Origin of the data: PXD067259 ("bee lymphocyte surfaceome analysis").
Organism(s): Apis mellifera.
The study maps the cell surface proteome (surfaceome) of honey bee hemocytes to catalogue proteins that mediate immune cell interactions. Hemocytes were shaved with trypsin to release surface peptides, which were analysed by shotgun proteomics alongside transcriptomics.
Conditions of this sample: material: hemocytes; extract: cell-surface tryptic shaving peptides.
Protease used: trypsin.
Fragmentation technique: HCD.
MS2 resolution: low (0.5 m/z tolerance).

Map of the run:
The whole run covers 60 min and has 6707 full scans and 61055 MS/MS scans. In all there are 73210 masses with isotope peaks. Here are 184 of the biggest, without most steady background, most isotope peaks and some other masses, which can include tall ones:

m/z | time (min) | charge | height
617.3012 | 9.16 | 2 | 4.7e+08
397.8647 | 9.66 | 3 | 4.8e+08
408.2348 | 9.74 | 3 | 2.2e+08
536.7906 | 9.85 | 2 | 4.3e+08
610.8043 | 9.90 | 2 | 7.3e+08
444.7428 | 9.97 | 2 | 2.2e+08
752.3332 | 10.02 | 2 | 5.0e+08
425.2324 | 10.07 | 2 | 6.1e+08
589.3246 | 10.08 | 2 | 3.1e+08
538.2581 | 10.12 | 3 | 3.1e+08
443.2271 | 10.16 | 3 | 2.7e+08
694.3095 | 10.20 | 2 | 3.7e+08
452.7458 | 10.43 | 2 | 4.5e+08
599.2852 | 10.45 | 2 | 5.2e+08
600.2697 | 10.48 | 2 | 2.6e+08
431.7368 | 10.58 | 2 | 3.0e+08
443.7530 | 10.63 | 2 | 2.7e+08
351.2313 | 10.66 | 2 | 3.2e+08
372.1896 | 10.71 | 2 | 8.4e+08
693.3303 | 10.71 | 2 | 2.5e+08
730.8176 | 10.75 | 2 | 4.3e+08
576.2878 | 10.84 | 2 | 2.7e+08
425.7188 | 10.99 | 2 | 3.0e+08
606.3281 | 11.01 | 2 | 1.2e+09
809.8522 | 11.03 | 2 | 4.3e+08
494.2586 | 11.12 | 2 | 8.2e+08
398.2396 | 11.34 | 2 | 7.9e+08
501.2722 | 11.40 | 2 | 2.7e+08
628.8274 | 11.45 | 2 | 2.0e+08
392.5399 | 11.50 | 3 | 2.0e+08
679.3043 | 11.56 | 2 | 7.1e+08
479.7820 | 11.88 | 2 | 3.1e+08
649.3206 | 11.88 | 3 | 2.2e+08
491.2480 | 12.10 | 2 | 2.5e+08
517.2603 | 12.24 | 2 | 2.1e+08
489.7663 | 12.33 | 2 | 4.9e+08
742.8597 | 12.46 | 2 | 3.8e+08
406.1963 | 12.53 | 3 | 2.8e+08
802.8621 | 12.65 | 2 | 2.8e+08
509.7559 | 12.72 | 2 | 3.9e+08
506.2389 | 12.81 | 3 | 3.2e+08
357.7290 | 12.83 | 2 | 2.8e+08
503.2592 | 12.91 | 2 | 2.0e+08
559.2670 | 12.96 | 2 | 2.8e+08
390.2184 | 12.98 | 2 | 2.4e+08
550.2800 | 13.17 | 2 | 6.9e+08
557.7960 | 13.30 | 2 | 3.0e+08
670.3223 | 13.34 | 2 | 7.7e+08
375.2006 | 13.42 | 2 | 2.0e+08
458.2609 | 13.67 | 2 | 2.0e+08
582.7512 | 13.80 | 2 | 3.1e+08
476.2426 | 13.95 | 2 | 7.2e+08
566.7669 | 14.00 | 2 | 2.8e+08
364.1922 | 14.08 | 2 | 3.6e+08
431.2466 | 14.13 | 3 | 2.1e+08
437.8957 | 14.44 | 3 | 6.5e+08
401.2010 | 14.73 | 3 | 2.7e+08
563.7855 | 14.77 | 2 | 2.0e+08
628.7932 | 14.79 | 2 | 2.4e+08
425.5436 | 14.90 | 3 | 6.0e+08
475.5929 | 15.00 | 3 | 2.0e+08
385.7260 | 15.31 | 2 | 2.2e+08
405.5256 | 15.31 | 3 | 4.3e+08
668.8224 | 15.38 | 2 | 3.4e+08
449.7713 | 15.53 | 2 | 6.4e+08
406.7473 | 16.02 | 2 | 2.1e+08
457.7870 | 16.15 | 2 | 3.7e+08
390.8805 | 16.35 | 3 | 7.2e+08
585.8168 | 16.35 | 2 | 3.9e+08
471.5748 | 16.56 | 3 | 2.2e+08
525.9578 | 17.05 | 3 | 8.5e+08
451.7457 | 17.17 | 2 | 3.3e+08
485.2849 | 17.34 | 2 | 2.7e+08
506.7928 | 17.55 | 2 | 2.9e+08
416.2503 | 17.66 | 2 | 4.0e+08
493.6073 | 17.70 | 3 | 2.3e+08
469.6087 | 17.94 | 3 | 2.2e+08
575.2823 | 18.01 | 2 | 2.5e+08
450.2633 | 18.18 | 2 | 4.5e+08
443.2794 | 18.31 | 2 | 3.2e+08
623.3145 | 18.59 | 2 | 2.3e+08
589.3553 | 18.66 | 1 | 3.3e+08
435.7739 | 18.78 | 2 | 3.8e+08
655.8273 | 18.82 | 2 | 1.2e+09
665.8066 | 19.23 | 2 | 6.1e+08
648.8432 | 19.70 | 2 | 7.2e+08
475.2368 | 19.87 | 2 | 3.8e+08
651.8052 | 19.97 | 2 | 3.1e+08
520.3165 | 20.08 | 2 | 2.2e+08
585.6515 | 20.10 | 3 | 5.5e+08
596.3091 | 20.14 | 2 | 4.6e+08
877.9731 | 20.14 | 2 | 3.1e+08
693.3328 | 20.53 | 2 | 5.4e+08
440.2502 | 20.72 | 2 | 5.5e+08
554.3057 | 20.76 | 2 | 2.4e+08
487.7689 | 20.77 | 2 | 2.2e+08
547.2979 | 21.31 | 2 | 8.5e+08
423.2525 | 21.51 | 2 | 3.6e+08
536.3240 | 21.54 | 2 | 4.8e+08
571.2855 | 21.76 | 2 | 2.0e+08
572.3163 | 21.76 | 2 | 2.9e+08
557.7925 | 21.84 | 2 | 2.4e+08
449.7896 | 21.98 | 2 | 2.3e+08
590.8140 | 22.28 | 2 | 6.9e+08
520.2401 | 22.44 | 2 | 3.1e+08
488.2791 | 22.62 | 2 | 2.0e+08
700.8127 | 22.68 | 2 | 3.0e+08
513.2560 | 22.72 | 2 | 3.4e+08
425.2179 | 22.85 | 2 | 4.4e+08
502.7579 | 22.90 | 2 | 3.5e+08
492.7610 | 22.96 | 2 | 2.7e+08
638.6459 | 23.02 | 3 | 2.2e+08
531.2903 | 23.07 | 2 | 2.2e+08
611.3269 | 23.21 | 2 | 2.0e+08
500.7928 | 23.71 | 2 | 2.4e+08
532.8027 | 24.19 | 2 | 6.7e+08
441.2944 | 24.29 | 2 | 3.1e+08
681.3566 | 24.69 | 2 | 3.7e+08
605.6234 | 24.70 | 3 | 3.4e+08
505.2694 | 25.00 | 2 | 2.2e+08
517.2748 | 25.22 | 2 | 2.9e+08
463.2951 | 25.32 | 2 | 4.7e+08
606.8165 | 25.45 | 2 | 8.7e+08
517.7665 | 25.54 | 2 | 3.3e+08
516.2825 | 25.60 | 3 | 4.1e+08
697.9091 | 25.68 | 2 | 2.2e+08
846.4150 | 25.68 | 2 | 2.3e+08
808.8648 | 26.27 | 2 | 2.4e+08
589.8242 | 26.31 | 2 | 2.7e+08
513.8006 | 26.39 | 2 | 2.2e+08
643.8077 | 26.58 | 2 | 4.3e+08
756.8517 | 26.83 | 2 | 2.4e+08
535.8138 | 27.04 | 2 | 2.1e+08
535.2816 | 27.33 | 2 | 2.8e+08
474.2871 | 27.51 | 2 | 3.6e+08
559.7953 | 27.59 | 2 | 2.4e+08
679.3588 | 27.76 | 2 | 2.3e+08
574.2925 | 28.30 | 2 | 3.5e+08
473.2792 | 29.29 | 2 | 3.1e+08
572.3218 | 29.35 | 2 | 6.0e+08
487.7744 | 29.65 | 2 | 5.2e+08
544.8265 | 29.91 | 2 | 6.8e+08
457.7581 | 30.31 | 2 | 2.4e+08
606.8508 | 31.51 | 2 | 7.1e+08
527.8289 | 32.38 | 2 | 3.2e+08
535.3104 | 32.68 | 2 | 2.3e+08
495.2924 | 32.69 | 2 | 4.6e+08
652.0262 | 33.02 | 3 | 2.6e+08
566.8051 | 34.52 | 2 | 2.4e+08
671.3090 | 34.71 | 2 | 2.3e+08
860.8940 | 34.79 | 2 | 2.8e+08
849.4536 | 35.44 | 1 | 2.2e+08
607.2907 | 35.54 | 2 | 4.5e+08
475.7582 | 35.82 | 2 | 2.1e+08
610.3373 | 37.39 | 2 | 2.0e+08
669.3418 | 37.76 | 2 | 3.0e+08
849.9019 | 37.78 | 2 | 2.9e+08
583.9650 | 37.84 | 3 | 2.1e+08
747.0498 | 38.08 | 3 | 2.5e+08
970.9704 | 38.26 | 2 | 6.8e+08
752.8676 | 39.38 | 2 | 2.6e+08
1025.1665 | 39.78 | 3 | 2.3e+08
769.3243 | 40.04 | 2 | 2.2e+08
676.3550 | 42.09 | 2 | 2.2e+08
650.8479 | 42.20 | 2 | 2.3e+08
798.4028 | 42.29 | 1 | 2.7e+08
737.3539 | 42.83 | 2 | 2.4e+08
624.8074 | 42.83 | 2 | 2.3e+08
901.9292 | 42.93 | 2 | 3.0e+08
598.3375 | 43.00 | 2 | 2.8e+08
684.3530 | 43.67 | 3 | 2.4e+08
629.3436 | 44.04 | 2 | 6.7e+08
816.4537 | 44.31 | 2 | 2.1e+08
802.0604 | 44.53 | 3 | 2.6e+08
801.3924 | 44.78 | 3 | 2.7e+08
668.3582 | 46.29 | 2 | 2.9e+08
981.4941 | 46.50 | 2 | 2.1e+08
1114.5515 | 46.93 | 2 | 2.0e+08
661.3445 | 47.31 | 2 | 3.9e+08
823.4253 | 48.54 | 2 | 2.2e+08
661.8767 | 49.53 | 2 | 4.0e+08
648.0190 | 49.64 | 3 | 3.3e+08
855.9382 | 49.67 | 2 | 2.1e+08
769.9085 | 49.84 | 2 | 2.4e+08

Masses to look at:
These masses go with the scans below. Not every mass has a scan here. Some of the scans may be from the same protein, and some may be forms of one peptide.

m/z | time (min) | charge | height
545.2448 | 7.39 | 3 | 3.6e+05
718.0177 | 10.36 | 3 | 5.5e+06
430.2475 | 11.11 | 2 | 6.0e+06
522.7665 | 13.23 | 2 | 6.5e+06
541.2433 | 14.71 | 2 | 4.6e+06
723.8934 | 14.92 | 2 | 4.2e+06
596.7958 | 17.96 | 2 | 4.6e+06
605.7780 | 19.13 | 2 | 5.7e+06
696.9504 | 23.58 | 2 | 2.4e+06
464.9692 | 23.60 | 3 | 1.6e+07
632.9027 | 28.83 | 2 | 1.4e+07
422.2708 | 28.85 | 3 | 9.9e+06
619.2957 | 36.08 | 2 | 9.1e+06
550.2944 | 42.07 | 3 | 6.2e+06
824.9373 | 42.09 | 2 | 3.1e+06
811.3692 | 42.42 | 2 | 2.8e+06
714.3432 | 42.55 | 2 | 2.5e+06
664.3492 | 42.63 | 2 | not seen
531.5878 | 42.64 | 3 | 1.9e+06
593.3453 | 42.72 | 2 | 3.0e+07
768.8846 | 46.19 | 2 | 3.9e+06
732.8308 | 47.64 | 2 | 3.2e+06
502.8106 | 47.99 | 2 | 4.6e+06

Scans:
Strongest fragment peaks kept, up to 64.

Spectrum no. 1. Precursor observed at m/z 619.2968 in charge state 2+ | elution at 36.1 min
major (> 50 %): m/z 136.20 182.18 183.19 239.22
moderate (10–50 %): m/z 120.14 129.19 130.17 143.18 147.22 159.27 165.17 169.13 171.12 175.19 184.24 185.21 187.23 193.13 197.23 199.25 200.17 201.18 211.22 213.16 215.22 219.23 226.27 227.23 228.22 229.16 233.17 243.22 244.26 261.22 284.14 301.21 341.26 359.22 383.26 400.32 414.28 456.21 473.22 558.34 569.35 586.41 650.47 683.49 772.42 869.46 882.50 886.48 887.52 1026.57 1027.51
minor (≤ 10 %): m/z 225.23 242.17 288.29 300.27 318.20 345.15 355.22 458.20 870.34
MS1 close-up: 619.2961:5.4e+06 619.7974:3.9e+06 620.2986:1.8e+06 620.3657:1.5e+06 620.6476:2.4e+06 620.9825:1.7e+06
Peak annotations: 182.18 -> y(1) +Y | 239.22 -> y(2) +G | 359.22 -> b(3) +KDD | 473.22 -> b(4) +N | 586.41 -> b(5) +L | 772.42 -> b(6) +W | 886.48 -> b(7) +N | 226.27 -> b(2)-H2O | 227.23 -> b(2)-NH3 | 341.26 -> b(3)-H2O | 456.21 -> b(4)-NH3 | 569.35 -> b(5)-NH3 | 869.46 -> b(7)-NH3 | 136.20 -> immonium Y | 159.27 -> immonium W | 870.34 -> b(7)-NH3 iso1 | 887.52 -> b(7) iso1
What it could be: {"KDDNLWNLGY": "99%"}

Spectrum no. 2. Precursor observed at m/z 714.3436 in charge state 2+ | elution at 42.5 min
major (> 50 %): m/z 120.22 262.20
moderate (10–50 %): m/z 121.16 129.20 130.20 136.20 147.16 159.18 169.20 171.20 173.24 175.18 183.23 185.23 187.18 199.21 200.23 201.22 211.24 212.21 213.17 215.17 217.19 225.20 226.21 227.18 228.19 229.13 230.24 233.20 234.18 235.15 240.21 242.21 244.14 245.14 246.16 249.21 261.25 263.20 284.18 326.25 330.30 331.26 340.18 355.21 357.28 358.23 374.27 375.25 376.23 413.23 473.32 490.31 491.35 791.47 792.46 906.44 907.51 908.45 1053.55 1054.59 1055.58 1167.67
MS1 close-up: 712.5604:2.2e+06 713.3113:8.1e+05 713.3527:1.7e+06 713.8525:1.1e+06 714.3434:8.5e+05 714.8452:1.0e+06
Peak annotations: 175.18 -> y(1) +R | 490.31 -> y(4) +SVE | 791.47 -> y(7) +SVD | 906.44 -> y(8) +D | 1053.55 -> y(9) +F | 262.20 -> b(2) +FN | 375.25 -> b(3) +L | 473.32 -> y(4)-NH3 | 244.14 -> b(2)-H2O | 245.14 -> b(2)-NH3 | 357.28 -> b(3)-H2O | 358.23 -> b(3)-NH3 | 234.18 -> a(2)
What it could be: {"FNLFDSVDSVER": "99%"}

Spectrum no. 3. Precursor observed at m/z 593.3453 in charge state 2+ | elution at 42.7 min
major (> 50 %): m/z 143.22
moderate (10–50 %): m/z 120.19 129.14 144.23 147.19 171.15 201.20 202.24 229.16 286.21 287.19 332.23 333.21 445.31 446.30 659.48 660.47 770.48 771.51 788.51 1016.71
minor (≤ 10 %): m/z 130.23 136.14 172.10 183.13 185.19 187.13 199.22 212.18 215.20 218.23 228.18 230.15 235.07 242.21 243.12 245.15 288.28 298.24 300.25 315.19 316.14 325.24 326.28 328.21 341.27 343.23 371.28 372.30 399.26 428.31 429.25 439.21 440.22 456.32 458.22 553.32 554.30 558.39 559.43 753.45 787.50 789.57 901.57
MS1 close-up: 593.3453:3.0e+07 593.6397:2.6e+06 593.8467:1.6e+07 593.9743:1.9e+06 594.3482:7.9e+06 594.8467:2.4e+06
Peak annotations: 147.19 -> y(1) +K | 218.23 -> y(2) +A | 332.23 -> y(3) +N | 445.31 -> y(4) +L | 558.39 -> y(5) +I | 659.48 -> y(6) +T | 787.50 -> y(7) +Q | 171.15 -> b(2) +GI | 286.21 -> b(3) +D | 399.26 -> b(4) +I | 129.14 -> y(1)-H2O | 201.20 -> y(2)-NH3 | 315.19 -> y(3)-NH3 | 428.31 -> y(4)-NH3 | 770.48 -> y(7)-NH3 | 143.22 -> a(2) | 371.28 -> a(4)
What it could be: {"GIDIQTILNAK": "99%"}

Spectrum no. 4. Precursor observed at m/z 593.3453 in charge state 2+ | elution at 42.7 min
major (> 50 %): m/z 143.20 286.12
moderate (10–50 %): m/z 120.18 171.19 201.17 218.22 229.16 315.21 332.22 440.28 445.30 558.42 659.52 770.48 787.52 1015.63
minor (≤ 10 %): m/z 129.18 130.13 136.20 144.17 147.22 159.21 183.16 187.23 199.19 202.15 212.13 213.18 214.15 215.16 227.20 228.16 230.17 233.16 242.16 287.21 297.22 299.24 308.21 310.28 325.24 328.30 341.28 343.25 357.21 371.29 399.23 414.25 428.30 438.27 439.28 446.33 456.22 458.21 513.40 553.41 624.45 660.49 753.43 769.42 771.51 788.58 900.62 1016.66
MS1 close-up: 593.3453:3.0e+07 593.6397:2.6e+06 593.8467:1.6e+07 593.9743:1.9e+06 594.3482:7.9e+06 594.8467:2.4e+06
The same precursor as scan 3 and at about the same time. Recurring here: scan 3's b(4), y(1), y(2), y(3), y(4), y(5), y(6) and y(7).
Peak annotations: 147.22 -> y(1) +K | 218.22 -> y(2) +A | 332.22 -> y(3) +N | 445.30 -> y(4) +L | 558.42 -> y(5) +I | 659.52 -> y(6) +T | 787.52 -> y(7) +Q | 900.62 -> y(8) +I | 1015.63 -> y(9) +D | 171.19 -> b(2) +GI | 286.12 -> b(3) +D | 399.23 -> b(4) +I | 129.18 -> y(1)-H2O | 201.17 -> y(2)-NH3 | 315.21 -> y(3)-NH3 | 428.30 -> y(4)-NH3 | 769.42 -> y(7)-H2O | 770.48 -> y(7)-NH3 | 143.20 -> a(2) | 371.29 -> a(4) | 446.33 -> y(4) iso1 | 660.49 -> y(6) iso1 | 771.51 -> y(7)-NH3 iso1 | 788.58 -> y(7) iso1 | 1016.66 -> y(9) iso1
What it could be: {"GIDIQTILNAK": "99%"}

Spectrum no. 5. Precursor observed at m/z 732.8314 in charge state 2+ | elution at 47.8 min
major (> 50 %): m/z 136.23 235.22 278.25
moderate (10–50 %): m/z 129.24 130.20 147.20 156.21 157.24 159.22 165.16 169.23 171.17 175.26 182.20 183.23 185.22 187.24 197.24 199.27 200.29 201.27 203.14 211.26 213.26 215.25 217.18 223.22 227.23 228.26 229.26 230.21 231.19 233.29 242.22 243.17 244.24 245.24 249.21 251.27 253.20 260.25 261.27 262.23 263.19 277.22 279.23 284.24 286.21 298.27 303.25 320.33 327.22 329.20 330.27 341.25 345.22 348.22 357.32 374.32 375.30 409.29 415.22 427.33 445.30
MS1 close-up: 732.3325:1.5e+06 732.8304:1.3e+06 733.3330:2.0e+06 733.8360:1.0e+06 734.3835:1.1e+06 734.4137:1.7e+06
Peak annotations: nothing assigned
What it could be: no peptide assigned

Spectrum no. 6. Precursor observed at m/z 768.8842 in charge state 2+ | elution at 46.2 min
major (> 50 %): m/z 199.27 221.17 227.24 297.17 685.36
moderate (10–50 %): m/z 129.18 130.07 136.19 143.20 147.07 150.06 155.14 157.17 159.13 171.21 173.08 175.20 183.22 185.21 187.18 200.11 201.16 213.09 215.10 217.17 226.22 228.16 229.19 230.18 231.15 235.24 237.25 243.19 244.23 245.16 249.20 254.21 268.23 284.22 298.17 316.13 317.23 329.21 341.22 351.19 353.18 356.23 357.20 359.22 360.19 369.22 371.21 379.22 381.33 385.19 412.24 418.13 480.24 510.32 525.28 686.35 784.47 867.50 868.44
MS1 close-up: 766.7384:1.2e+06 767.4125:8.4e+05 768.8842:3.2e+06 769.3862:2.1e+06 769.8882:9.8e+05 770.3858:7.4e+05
Peak annotations: 150.06 -> y(1) +M | 297.17 -> y(2) +F | 227.24 -> b(2) +IL | 356.23 -> b(3) +E | 510.32 -> b(5) +PG | 199.27 -> a(2)
What it could be: {"ILEPGLTSNDVTFM": "70%"}

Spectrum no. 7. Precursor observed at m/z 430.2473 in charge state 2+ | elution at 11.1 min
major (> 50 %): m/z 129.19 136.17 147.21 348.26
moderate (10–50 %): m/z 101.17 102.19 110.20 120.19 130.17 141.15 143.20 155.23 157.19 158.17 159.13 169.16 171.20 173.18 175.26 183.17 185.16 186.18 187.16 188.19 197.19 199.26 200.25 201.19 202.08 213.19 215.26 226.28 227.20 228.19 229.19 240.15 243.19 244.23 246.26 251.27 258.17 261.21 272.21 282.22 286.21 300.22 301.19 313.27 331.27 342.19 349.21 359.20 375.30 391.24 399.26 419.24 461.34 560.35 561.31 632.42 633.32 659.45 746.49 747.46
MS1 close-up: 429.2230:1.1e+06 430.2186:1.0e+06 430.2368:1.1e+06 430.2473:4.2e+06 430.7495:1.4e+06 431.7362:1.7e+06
Peak annotations: 147.21 -> y(1) +K | 261.21 -> y(2) +N | 348.26 -> y(3) +S | 461.34 -> y(4) +L | 560.35 -> y(5) +V | 746.49 -> y(7) +GE | 171.20 -> b(2) +LG | 300.22 -> b(3) +E | 399.26 -> b(4) +V | 129.19 -> y(1)-H2O | 243.19 -> y(2)-H2O | 331.27 -> y(3)-NH3 | 282.22 -> b(3)-H2O | 143.20 -> a(2) | 272.21 -> a(3) | 747.46 -> y(7) iso1
What it could be: {"LGEVLSNK": "99%"}

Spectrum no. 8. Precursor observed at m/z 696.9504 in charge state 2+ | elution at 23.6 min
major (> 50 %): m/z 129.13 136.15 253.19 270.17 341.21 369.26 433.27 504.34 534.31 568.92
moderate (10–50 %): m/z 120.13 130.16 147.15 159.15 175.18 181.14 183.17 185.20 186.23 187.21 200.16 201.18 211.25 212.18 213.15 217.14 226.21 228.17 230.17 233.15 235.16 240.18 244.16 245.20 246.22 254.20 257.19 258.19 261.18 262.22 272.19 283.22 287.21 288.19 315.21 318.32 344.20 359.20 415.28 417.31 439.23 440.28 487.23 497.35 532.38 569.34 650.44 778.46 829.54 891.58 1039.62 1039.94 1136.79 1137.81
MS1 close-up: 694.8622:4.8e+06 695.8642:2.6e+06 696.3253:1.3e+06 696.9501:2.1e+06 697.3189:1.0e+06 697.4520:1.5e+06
Peak annotations: 147.15 -> y(1) +K | 246.22 -> y(2) +V | 359.20 -> y(3) +I | 487.23 -> y(4) +Q | 829.54 -> y(7) +TLQ | 415.28 -> y(7)++ | 1039.62 -> y(9) +PL | 1136.79 -> y(10) +P | 568.92 -> y(10)++ | 257.19 -> b(2) +KK | 778.46 -> b(7) | 129.13 -> y(1)-H2O | 228.17 -> y(2)-H2O | 341.21 -> y(3)-H2O | 240.18 -> b(2)-NH3 | 433.27 -> b(4)-H2O | 1137.81 -> y(10) iso1
What it could be: {"KKPPLTLQQIVK": "99%"}

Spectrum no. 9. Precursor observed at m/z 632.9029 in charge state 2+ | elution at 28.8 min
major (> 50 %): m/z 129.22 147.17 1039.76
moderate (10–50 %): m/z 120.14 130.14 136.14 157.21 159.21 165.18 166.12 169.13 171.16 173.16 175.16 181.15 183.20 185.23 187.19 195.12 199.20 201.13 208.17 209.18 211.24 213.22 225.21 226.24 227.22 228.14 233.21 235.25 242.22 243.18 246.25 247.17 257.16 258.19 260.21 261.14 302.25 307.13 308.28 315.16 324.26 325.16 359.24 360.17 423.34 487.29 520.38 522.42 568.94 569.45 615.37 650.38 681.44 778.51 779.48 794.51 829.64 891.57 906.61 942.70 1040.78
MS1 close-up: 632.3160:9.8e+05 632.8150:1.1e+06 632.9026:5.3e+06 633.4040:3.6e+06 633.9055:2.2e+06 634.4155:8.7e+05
Against scan 8, the neutral mass is about 128.09 Da lighter. The peaks in common include scan 8's y(1), y(2), y(3), y(4), y(7), y(9) and y(10)++.
Peak annotations: 147.17 -> y(1) +K | 246.25 -> y(2) +V | 359.24 -> y(3) +I | 487.29 -> y(4) +Q | 615.37 -> y(5) +Q | 308.28 -> y(5)++ | 829.64 -> y(7) +TL | 942.70 -> y(8) +L | 1039.76 -> y(9) +P | 568.94 -> y(10)++ +P | 226.24 -> b(2) +KP | 778.51 -> b(7) | 906.61 -> b(8) +Q | 129.22 -> y(1)-H2O | 208.17 -> b(2)-H2O | 520.38 -> b(5)-NH3 or y(9)++ | 779.48 -> b(7) iso1 | 1040.78 -> y(9) iso1
What it could be: {"KPPLTLQQIVK": "99%"}

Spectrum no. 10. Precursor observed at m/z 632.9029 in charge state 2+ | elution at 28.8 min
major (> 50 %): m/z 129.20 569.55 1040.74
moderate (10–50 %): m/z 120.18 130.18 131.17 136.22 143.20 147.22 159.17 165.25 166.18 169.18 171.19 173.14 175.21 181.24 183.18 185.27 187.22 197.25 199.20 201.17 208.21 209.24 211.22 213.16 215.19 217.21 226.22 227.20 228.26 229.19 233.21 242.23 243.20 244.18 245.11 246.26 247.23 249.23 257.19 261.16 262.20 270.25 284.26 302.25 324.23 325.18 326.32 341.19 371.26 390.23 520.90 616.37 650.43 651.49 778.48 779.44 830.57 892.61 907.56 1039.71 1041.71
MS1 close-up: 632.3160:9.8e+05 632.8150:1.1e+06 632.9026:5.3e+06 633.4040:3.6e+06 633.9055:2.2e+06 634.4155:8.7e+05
Same precursor as scan 9 and at about the same time. The peaks in common include that scan's b(2), b(7), y(1), y(2) and y(9).
Peak annotations: 147.22 -> y(1) +K | 246.26 -> y(2) +V | 1039.71 -> y(9) | 226.22 -> b(2) +KP | 650.43 -> b(6) | 778.48 -> b(7) +Q | 129.20 -> y(1)-H2O | 229.19 -> y(2)-NH3 | 208.21 -> b(2)-H2O | 209.24 -> b(2)-NH3
What it could be: {"KPPLTLQQIVK": "90%"}

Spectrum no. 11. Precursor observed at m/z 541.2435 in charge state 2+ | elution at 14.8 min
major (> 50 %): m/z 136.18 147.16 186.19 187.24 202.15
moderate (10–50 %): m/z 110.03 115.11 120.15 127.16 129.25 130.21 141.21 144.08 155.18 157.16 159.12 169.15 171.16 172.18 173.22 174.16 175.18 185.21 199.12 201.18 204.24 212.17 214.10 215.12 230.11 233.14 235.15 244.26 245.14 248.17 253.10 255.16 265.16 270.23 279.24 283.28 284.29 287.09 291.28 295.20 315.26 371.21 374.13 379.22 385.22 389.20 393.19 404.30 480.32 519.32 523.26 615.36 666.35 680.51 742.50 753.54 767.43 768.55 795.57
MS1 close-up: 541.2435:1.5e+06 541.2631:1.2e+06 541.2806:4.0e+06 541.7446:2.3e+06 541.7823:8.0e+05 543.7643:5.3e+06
Peak annotations: 147.16 -> y(1) +K | 204.24 -> y(2) +G | 291.28 -> y(3) +S | 404.30 -> y(4) +L | 519.32 -> y(5) +D | 666.35 -> y(6) +F | 795.57 -> y(7) +E | 172.18 -> b(2) +NG | 287.09 -> b(3) +D | 186.19 -> y(2)-H2O | 155.18 -> b(2)-NH3 | 144.08 -> a(2) | 120.15 -> immonium F
What it could be: {"NGDEFDLSGK": "99%"}

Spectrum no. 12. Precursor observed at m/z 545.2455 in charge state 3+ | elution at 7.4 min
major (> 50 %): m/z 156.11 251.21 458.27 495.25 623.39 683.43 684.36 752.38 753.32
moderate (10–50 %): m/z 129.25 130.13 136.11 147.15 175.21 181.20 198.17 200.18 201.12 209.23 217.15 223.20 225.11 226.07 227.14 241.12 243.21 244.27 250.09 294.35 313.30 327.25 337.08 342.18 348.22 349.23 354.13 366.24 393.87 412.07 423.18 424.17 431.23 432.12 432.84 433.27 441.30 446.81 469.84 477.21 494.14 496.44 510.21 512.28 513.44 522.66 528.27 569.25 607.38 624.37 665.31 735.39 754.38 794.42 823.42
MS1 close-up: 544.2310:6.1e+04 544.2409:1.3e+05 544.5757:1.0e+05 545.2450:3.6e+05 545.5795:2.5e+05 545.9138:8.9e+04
Peak annotations: 156.11 -> y(1) +H | 243.21 -> y(2) +S | 458.27 -> y(4) +SQ | 683.43 -> y(6) +PQ | 342.18 -> y(6)++ | 251.21 -> b(2) +HL | 366.24 -> b(3) +D | 495.25 -> b(4) +E | 623.39 -> b(5) +Q | 752.38 -> b(6) +E | 823.42 -> b(7) +A | 225.11 -> y(2)-H2O | 569.25 -> y(5)-NH3 | 794.42 -> y(7)-NH3 | 348.22 -> b(3)-H2O | 735.39 -> b(6)-NH3 | 223.20 -> a(2) | 496.44 -> b(4) iso1 | 624.37 -> b(5) iso1 | 753.32 -> b(6) iso1
What it could be: {"HLDEQEAQPQSQSH": "99%"}

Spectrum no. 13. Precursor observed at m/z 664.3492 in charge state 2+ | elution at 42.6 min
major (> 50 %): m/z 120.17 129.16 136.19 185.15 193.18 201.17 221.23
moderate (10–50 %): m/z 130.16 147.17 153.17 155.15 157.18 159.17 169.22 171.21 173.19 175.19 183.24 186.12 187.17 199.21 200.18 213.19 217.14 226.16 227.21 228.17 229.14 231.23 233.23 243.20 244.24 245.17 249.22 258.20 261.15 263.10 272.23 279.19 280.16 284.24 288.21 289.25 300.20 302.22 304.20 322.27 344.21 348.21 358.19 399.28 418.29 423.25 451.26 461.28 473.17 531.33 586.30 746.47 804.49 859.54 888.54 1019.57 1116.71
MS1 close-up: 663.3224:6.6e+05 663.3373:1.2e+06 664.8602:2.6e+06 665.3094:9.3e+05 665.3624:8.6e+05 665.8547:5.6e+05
Relative to scan 7, this peptide measures about 468.20 Da heavier. Shared peaks include scan 7's y(1), y(2), y(3), y(4) and y(7).
Peak annotations: 147.17 -> y(1) +K | 261.15 -> y(2) +N | 348.21 -> y(3) +S | 461.28 -> y(4) +L | 746.47 -> y(7) +GEV | 859.54 -> y(8) +L | 221.23 -> b(2) +GY | 322.27 -> b(3) +T | 129.16 -> y(1)-H2O | 243.20 -> y(2)-H2O | 304.20 -> b(3)-H2O | 451.26 -> b(4)-H2O | 193.18 -> a(2) | 120.17 -> immonium F | 136.19 -> immonium Y
What it could be: {"GYTFLGEVLSNK": "99%"}

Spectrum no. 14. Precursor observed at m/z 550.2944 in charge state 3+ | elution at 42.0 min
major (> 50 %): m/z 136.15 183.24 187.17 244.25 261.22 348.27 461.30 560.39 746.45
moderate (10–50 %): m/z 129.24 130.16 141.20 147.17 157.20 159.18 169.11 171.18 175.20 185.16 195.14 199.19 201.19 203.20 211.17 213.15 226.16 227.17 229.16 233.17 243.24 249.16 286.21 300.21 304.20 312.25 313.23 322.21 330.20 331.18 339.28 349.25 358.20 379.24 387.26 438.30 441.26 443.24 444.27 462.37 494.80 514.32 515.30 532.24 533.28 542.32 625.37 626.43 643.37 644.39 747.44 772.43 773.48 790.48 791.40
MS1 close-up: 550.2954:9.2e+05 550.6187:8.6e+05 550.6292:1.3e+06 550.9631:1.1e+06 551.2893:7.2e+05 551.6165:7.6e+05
Against scan 13, the neutral mass is about 321.18 Da heavier. The peaks in common include that scan's y(1), y(2), y(3), y(4) and y(7). Shifted by that mass: scan 13's b(2) to 542.32 (b(5) here), b(3) to 643.37 (b(6) here).
Peak annotations: 147.17 -> y(1) +K | 261.22 -> y(2) +N | 348.27 -> y(3) +S | 461.30 -> y(4) +L | 560.39 -> y(5) +V | 746.45 -> y(7) +GE | 185.16 -> b(2) +AI | 322.21 -> b(3) +H | 379.24 -> b(4) +G | 542.32 -> b(5) +Y | 643.37 -> b(6) +T | 790.48 -> b(7) +F | 330.20 -> y(3)-H2O | 304.20 -> b(3)-H2O | 625.37 -> b(6)-H2O | 157.20 -> a(2) | 514.32 -> a(5) | 443.24 -> b(8)-H2O++ or y(4)-H2O | 136.15 -> immonium Y | 462.37 -> y(4) iso1 | 747.44 -> y(7) iso1 | 791.40 -> b(7) iso1
What it could be: {"AIHGYTFLGEVLSNK": "99%"}

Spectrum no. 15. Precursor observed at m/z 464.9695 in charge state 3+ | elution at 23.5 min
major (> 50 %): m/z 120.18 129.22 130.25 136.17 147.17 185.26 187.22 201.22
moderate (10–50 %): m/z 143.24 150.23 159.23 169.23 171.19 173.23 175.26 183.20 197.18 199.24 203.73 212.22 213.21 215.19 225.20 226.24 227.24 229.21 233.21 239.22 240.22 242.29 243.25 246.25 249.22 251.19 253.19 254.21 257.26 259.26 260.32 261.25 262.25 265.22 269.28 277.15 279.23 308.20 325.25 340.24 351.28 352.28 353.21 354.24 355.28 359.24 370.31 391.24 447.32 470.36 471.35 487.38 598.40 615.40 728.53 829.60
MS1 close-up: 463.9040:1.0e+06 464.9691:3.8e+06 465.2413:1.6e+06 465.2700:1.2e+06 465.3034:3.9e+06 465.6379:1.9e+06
The same neutral mass as scan 8, at another charge and at about the same time. Recurring here: that scan's b(2), y(1), y(2), y(3), y(4) and y(7).
Peak annotations: 147.17 -> y(1) +K | 246.25 -> y(2) +V | 359.24 -> y(3) +I | 487.38 -> y(4) +Q | 615.40 -> y(5) +Q | 308.20 -> y(5)++ | 728.53 -> y(6) +L | 829.60 -> y(7) +T | 257.26 -> b(2) +KK | 226.24 -> b(4)++ +PP | 470.36 -> y(4)-NH3 | 239.22 -> b(2)-H2O | 129.22 -> b(2)++ or y(1)-H2O | 229.21 -> a(2) or y(2)-NH3
What it could be: {"KKPPLTLQQIVK": "99%"}

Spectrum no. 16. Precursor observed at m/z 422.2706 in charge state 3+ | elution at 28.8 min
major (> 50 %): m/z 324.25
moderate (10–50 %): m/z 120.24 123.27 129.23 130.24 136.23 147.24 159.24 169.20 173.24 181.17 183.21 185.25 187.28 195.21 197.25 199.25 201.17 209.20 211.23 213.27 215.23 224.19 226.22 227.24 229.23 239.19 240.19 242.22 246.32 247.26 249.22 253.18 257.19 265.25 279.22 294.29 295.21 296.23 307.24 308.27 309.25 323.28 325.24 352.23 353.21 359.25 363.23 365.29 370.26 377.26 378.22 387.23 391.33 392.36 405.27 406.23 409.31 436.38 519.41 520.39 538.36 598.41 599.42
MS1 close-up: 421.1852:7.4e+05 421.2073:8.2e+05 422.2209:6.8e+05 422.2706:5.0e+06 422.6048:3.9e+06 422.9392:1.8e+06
Same neutral mass as scan 9, in a different charge state and at about the same time. The peaks in common include that scan's b(2), y(1), y(2) and y(3).
Peak annotations: 147.24 -> y(1) +K | 246.32 -> y(2) +V | 359.25 -> y(3) +I | 226.22 -> b(2) +KP | 323.28 -> b(3) +P | 436.38 -> b(4) +L | 129.23 -> y(1)-H2O
What it could be: {"KPPLTLQQIVK": "95%"}

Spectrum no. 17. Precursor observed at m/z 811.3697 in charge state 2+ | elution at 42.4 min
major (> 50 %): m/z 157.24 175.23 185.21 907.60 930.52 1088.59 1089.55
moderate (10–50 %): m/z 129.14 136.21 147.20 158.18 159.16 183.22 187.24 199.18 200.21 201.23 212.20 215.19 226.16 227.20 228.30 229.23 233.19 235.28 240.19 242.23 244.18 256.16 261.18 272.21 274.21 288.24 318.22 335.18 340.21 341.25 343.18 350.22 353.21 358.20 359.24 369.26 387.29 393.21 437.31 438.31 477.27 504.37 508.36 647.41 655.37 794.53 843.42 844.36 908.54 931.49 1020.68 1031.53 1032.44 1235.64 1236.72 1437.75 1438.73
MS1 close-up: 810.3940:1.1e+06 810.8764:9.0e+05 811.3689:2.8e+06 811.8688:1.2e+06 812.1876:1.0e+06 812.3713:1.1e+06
Peak annotations: 175.23 -> y(1) +R | 437.31 -> y(3) +FD | 508.36 -> y(4) +A | 655.37 -> y(5) +F | 843.42 -> y(7) +GM | 930.52 -> y(8) +S | 1031.53 -> y(9) +T | 1088.59 -> y(10) +G | 1235.64 -> y(11) +F | 1437.75 -> y(13) +SD | 185.21 -> b(2) +IA | 272.21 -> b(3) +S | 387.29 -> b(4) +D | 369.26 -> b(4)-H2O | 157.24 -> a(2) | 244.18 -> a(3) | 844.36 -> y(7) iso1 | 931.49 -> y(8) iso1 | 1032.44 -> y(9) iso1 | 1089.55 -> y(10) iso1 | 1236.72 -> y(11) iso1 | 1438.73 -> y(13) iso1
What it could be: {"IASDFGTSGMFAFDR": "99%"}

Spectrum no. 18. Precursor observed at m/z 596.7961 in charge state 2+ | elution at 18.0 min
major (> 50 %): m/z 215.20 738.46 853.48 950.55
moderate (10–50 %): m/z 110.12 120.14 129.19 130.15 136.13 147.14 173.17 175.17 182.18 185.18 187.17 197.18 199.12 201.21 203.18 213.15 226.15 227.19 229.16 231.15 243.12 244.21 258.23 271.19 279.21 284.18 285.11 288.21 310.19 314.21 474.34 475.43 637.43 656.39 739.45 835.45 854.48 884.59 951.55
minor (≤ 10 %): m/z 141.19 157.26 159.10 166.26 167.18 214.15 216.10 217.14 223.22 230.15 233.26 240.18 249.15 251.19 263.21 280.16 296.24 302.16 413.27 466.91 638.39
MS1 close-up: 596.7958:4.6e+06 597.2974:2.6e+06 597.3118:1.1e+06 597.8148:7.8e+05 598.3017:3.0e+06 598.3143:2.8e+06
Peak annotations: 175.17 -> y(1) +R | 288.21 -> y(2) +L | 474.34 -> y(4) +GE | 637.43 -> y(5) +Y | 738.46 -> y(6) +T | 853.48 -> y(7) +D | 950.55 -> y(8) +P | 243.12 -> b(2) +LE | 157.26 -> y(1)-H2O | 835.45 -> y(7)-H2O | 215.20 -> a(2) | 136.13 -> immonium Y | 475.43 -> y(4) iso1 | 638.39 -> y(5) iso1 | 739.45 -> y(6) iso1 | 854.48 -> y(7) iso1 | 951.55 -> y(8) iso1
What it could be: {"LEPDTYGELR": "99%"}

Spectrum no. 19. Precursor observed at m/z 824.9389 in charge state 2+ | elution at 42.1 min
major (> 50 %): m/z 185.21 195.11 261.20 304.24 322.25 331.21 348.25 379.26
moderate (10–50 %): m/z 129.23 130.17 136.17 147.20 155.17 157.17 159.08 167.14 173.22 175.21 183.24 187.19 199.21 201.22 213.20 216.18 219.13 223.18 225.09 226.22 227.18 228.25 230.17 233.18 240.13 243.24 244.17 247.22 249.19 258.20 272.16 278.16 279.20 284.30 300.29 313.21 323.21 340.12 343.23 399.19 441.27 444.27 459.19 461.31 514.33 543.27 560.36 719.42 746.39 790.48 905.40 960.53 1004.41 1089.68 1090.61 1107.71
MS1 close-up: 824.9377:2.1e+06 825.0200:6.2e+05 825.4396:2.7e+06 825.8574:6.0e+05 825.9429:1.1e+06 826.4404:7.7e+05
Same neutral mass as scan 14, in a different charge state and at about the same time. Recurring here: that scan's b(4), b(7), y(1), y(2), y(3), y(4), y(5) and y(7).
Peak annotations: 147.20 -> y(1) +K | 261.20 -> y(2) +N | 348.25 -> y(3) +S | 461.31 -> y(4) +L | 560.36 -> y(5) +V | 746.39 -> y(7) +GE | 1107.71 -> y(10) +TFL | 185.21 -> b(2) +AI | 322.25 -> b(3) +H | 379.26 -> b(4) +G | 790.48 -> b(7) +YTF | 960.53 -> b(9) +LG | 1089.68 -> b(10) +E | 129.23 -> y(1)-H2O | 243.24 -> y(2)-H2O | 331.21 -> y(3)-NH3 | 444.27 -> y(4)-NH3 | 167.14 -> b(2)-H2O | 304.24 -> b(3)-H2O | 157.17 -> a(2) | 514.33 -> a(5) | 136.17 -> immonium Y
What it could be: {"AIHGYTFLGEVLSNK": "99%"}

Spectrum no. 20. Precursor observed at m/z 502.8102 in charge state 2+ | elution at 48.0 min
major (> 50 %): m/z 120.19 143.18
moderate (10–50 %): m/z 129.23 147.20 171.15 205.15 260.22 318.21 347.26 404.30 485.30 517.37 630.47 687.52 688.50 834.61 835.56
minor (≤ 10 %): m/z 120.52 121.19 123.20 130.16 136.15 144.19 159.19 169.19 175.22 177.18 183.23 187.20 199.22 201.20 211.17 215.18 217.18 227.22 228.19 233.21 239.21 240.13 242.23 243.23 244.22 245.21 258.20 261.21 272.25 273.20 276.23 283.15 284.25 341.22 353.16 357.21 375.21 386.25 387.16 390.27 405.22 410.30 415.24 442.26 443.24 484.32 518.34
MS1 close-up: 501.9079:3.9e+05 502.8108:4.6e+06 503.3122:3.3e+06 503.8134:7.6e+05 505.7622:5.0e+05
Peak annotations: 147.20 -> y(1) +K | 260.22 -> y(2) +L | 347.26 -> y(3) +S | 404.30 -> y(4) +G | 517.37 -> y(5) +I | 630.47 -> y(6) +L | 687.52 -> y(7) +G | 834.61 -> y(8) +F | 171.15 -> b(2) +GI | 318.21 -> b(3) +F | 375.21 -> b(4) +G | 129.23 -> y(1)-H2O | 242.23 -> y(2)-H2O | 243.23 -> y(2)-NH3 | 386.25 -> y(4)-H2O | 357.21 -> b(4)-H2O | 143.18 -> a(2) | 120.19 -> immonium F | 405.22 -> y(4) iso1 | 518.34 -> y(5) iso1 | 688.50 -> y(7) iso1 | 835.56 -> y(8) iso1
What it could be: {"GIFGLIGSLK": "99%"}

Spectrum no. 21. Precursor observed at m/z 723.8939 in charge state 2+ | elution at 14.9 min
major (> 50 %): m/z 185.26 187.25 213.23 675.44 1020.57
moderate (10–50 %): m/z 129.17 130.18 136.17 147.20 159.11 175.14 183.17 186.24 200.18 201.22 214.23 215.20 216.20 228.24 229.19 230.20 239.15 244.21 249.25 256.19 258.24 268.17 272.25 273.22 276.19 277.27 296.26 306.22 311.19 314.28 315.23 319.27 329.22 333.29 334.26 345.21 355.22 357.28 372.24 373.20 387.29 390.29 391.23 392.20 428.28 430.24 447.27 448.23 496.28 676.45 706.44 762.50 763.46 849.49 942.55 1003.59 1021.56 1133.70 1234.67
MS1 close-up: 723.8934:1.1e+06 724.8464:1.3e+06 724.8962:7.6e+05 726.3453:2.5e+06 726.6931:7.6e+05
Peak annotations: 147.20 -> y(1) +K | 319.27 -> y(3) +AT | 390.29 -> y(4) +A | 675.44 -> y(7) +PST | 762.50 -> y(8) +S | 849.49 -> y(9) +S | 1020.57 -> y(11) +GN | 1133.70 -> y(12) +L | 1234.67 -> y(13) +T | 213.23 -> b(2) +IV | 314.28 -> b(3) +T | 129.17 -> y(1)-H2O | 372.24 -> y(4)-H2O | 296.26 -> b(3)-H2O | 185.26 -> a(2) | 676.45 -> y(7) iso1 | 1021.56 -> y(11) iso1
What it could be: {"IVTLGNSSPSTAATK": "99%"}

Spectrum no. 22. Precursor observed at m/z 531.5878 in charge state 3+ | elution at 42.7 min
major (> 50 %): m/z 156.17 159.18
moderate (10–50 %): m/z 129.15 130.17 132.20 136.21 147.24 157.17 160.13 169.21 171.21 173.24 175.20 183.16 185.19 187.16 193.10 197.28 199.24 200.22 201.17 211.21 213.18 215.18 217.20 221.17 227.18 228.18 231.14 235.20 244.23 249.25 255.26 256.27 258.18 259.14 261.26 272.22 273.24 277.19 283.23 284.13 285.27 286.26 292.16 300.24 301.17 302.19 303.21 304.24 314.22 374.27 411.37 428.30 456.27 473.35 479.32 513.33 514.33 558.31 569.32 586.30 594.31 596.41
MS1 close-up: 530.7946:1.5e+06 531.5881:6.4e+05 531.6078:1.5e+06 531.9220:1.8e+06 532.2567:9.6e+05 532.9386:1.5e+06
Compared with scan 1, this peptide measures about 355.16 Da heavier. Shared peaks include scan 1's b(4) and b(5). Moved by the same mass: scan 1's y(2) to 594.31 (y(5) here).
Peak annotations: 156.17 -> y(1) +H | 303.21 -> y(2) +F | 374.27 -> y(3) +A | 594.31 -> y(5) +GY | 411.37 -> y(7)++ +NL | 244.23 -> b(2) +KD | 473.35 -> b(4) +DN | 586.30 -> b(5) +L | 227.18 -> b(2)-NH3 | 456.27 -> b(4)-NH3 | 569.32 -> b(5)-NH3 | 136.21 -> immonium Y | 159.18 -> immonium W
What it could be: {"KDDNLWNLGYAFH": "99%"}

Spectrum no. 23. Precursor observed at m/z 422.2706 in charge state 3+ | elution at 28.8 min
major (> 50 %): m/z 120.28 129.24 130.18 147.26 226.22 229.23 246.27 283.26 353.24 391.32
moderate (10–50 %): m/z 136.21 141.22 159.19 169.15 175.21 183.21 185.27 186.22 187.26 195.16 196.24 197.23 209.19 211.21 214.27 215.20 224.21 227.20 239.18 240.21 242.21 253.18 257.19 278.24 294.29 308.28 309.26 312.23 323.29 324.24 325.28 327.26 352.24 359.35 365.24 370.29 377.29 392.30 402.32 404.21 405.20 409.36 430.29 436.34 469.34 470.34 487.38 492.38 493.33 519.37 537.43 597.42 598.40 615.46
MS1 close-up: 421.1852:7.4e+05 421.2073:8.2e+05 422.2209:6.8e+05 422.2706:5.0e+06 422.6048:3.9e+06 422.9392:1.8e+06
Same precursor as scan 16 and at about the same time. Recurring here: that scan's b(2), b(3), b(4), y(1), y(2) and y(3).
Peak annotations: 147.26 -> y(1) +K | 246.27 -> y(2) +V | 359.35 -> y(3) +I | 487.38 -> y(4) +Q | 615.46 -> y(5) +Q | 308.28 -> y(5)++ | 226.22 -> b(2) +KP | 323.29 -> b(3) +P | 436.34 -> b(4) +L | 537.43 -> b(5) +T | 469.34 -> y(4)-H2O | 209.19 -> b(2)-NH3
What it could be: {"KPPLTLQQIVK": "99%"}

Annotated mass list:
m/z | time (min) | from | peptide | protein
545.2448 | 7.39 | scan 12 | HLDEQEAQPQSQSH | Neurogenic protein mastermind isoform X2 (A0A7M7GTI4)
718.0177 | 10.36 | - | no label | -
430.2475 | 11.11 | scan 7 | LGEVLSNK | Dolichyl-diphosphooligosaccharide--protein glycosyltransferase subunit 2 (A0A7M7LQ41)
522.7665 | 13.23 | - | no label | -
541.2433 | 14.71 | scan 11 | NGDEFDLSGK | Cilia- and flagella-associated protein 251-like (A0A7M7IIN9)
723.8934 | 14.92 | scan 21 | IVTLGNSSPSTAATK | Neurogenic protein mastermind isoform X2 (A0A7M7GTI4)
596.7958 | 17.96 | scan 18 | LEPDTYGELR | Neurogenic protein mastermind isoform X2 (A0A7M7GTI4)
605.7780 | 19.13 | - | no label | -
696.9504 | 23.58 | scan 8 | KKPPLTLQQIVK | Dolichyl-diphosphooligosaccharide--protein glycosyltransferase subunit 2 (A0A7M7LQ41)
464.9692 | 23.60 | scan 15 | KKPPLTLQQIVK | Dolichyl-diphosphooligosaccharide--protein glycosyltransferase subunit 2 (A0A7M7LQ41)
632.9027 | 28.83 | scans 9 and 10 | KPPLTLQQIVK | Dolichyl-diphosphooligosaccharide--protein glycosyltransferase subunit 2 (A0A7M7LQ41)
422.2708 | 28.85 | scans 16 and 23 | KPPLTLQQIVK | Dolichyl-diphosphooligosaccharide--protein glycosyltransferase subunit 2 (A0A7M7LQ41)
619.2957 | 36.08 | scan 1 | KDDNLWNLGY | Dolichyl-diphosphooligosaccharide--protein glycosyltransferase subunit 2 (A0A7M7LQ41)
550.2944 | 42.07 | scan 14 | AIHGYTFLGEVLSNK | Dolichyl-diphosphooligosaccharide--protein glycosyltransferase subunit 2 (A0A7M7LQ41)
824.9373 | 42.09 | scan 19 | AIHGYTFLGEVLSNK | Dolichyl-diphosphooligosaccharide--protein glycosyltransferase subunit 2 (A0A7M7LQ41)
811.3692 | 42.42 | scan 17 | IASDFGTSGMFAFDR | Dolichyl-diphosphooligosaccharide--protein glycosyltransferase subunit 2 (A0A7M7LQ41)
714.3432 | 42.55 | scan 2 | FNLFDSVDSVER | Cilia- and flagella-associated protein 251-like (A0A7M7IIN9)
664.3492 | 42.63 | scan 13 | GYTFLGEVLSNK | Dolichyl-diphosphooligosaccharide--protein glycosyltransferase subunit 2 (A0A7M7LQ41)
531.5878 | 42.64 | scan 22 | KDDNLWNLGYAFH | Dolichyl-diphosphooligosaccharide--protein glycosyltransferase subunit 2 (A0A7M7LQ41)
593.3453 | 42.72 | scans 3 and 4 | GIDIQTILNAK | Cilia- and flagella-associated protein 251-like (A0A7M7IIN9)
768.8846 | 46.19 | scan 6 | ILEPGLTSNDVTFM (uncertain) | Dolichyl-diphosphooligosaccharide--protein glycosyltransferase subunit 2 (A0A7M7LQ41), if the peptide is right
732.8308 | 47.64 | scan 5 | no label | -
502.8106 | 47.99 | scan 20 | GIFGLIGSLK | Cilia- and flagella-associated protein 251-like (A0A7M7IIN9)

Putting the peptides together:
- Scans 1, 7, 8, 9, 10, 13, 14, 15, 16, 17, 19, 22 and 23: 8 peptides of Dolichyl-diphosphooligosaccharide--protein glycosyltransferase subunit 2 (LOC412045, A0A7M7LQ41). These scans cover residues 78-92, 185-212 and 253-264 of its 672 residues. Scan 6 may belong here too.
- Scans 2, 3, 4, 11 and 20: 4 peptides of Cilia- and flagella-associated protein 251-like (107965285, A0A7M7IIN9). These scans cover residues 283-294, 315-335 and 342-351 of its 372 residues.
- Scans 12, 18 and 21: 3 peptides of Neurogenic protein mastermind isoform X2 (LOC725422, A0A7M7GTI4). These scans cover residues 386-399, 970-979 and 1086-1100 of its 1135 residues.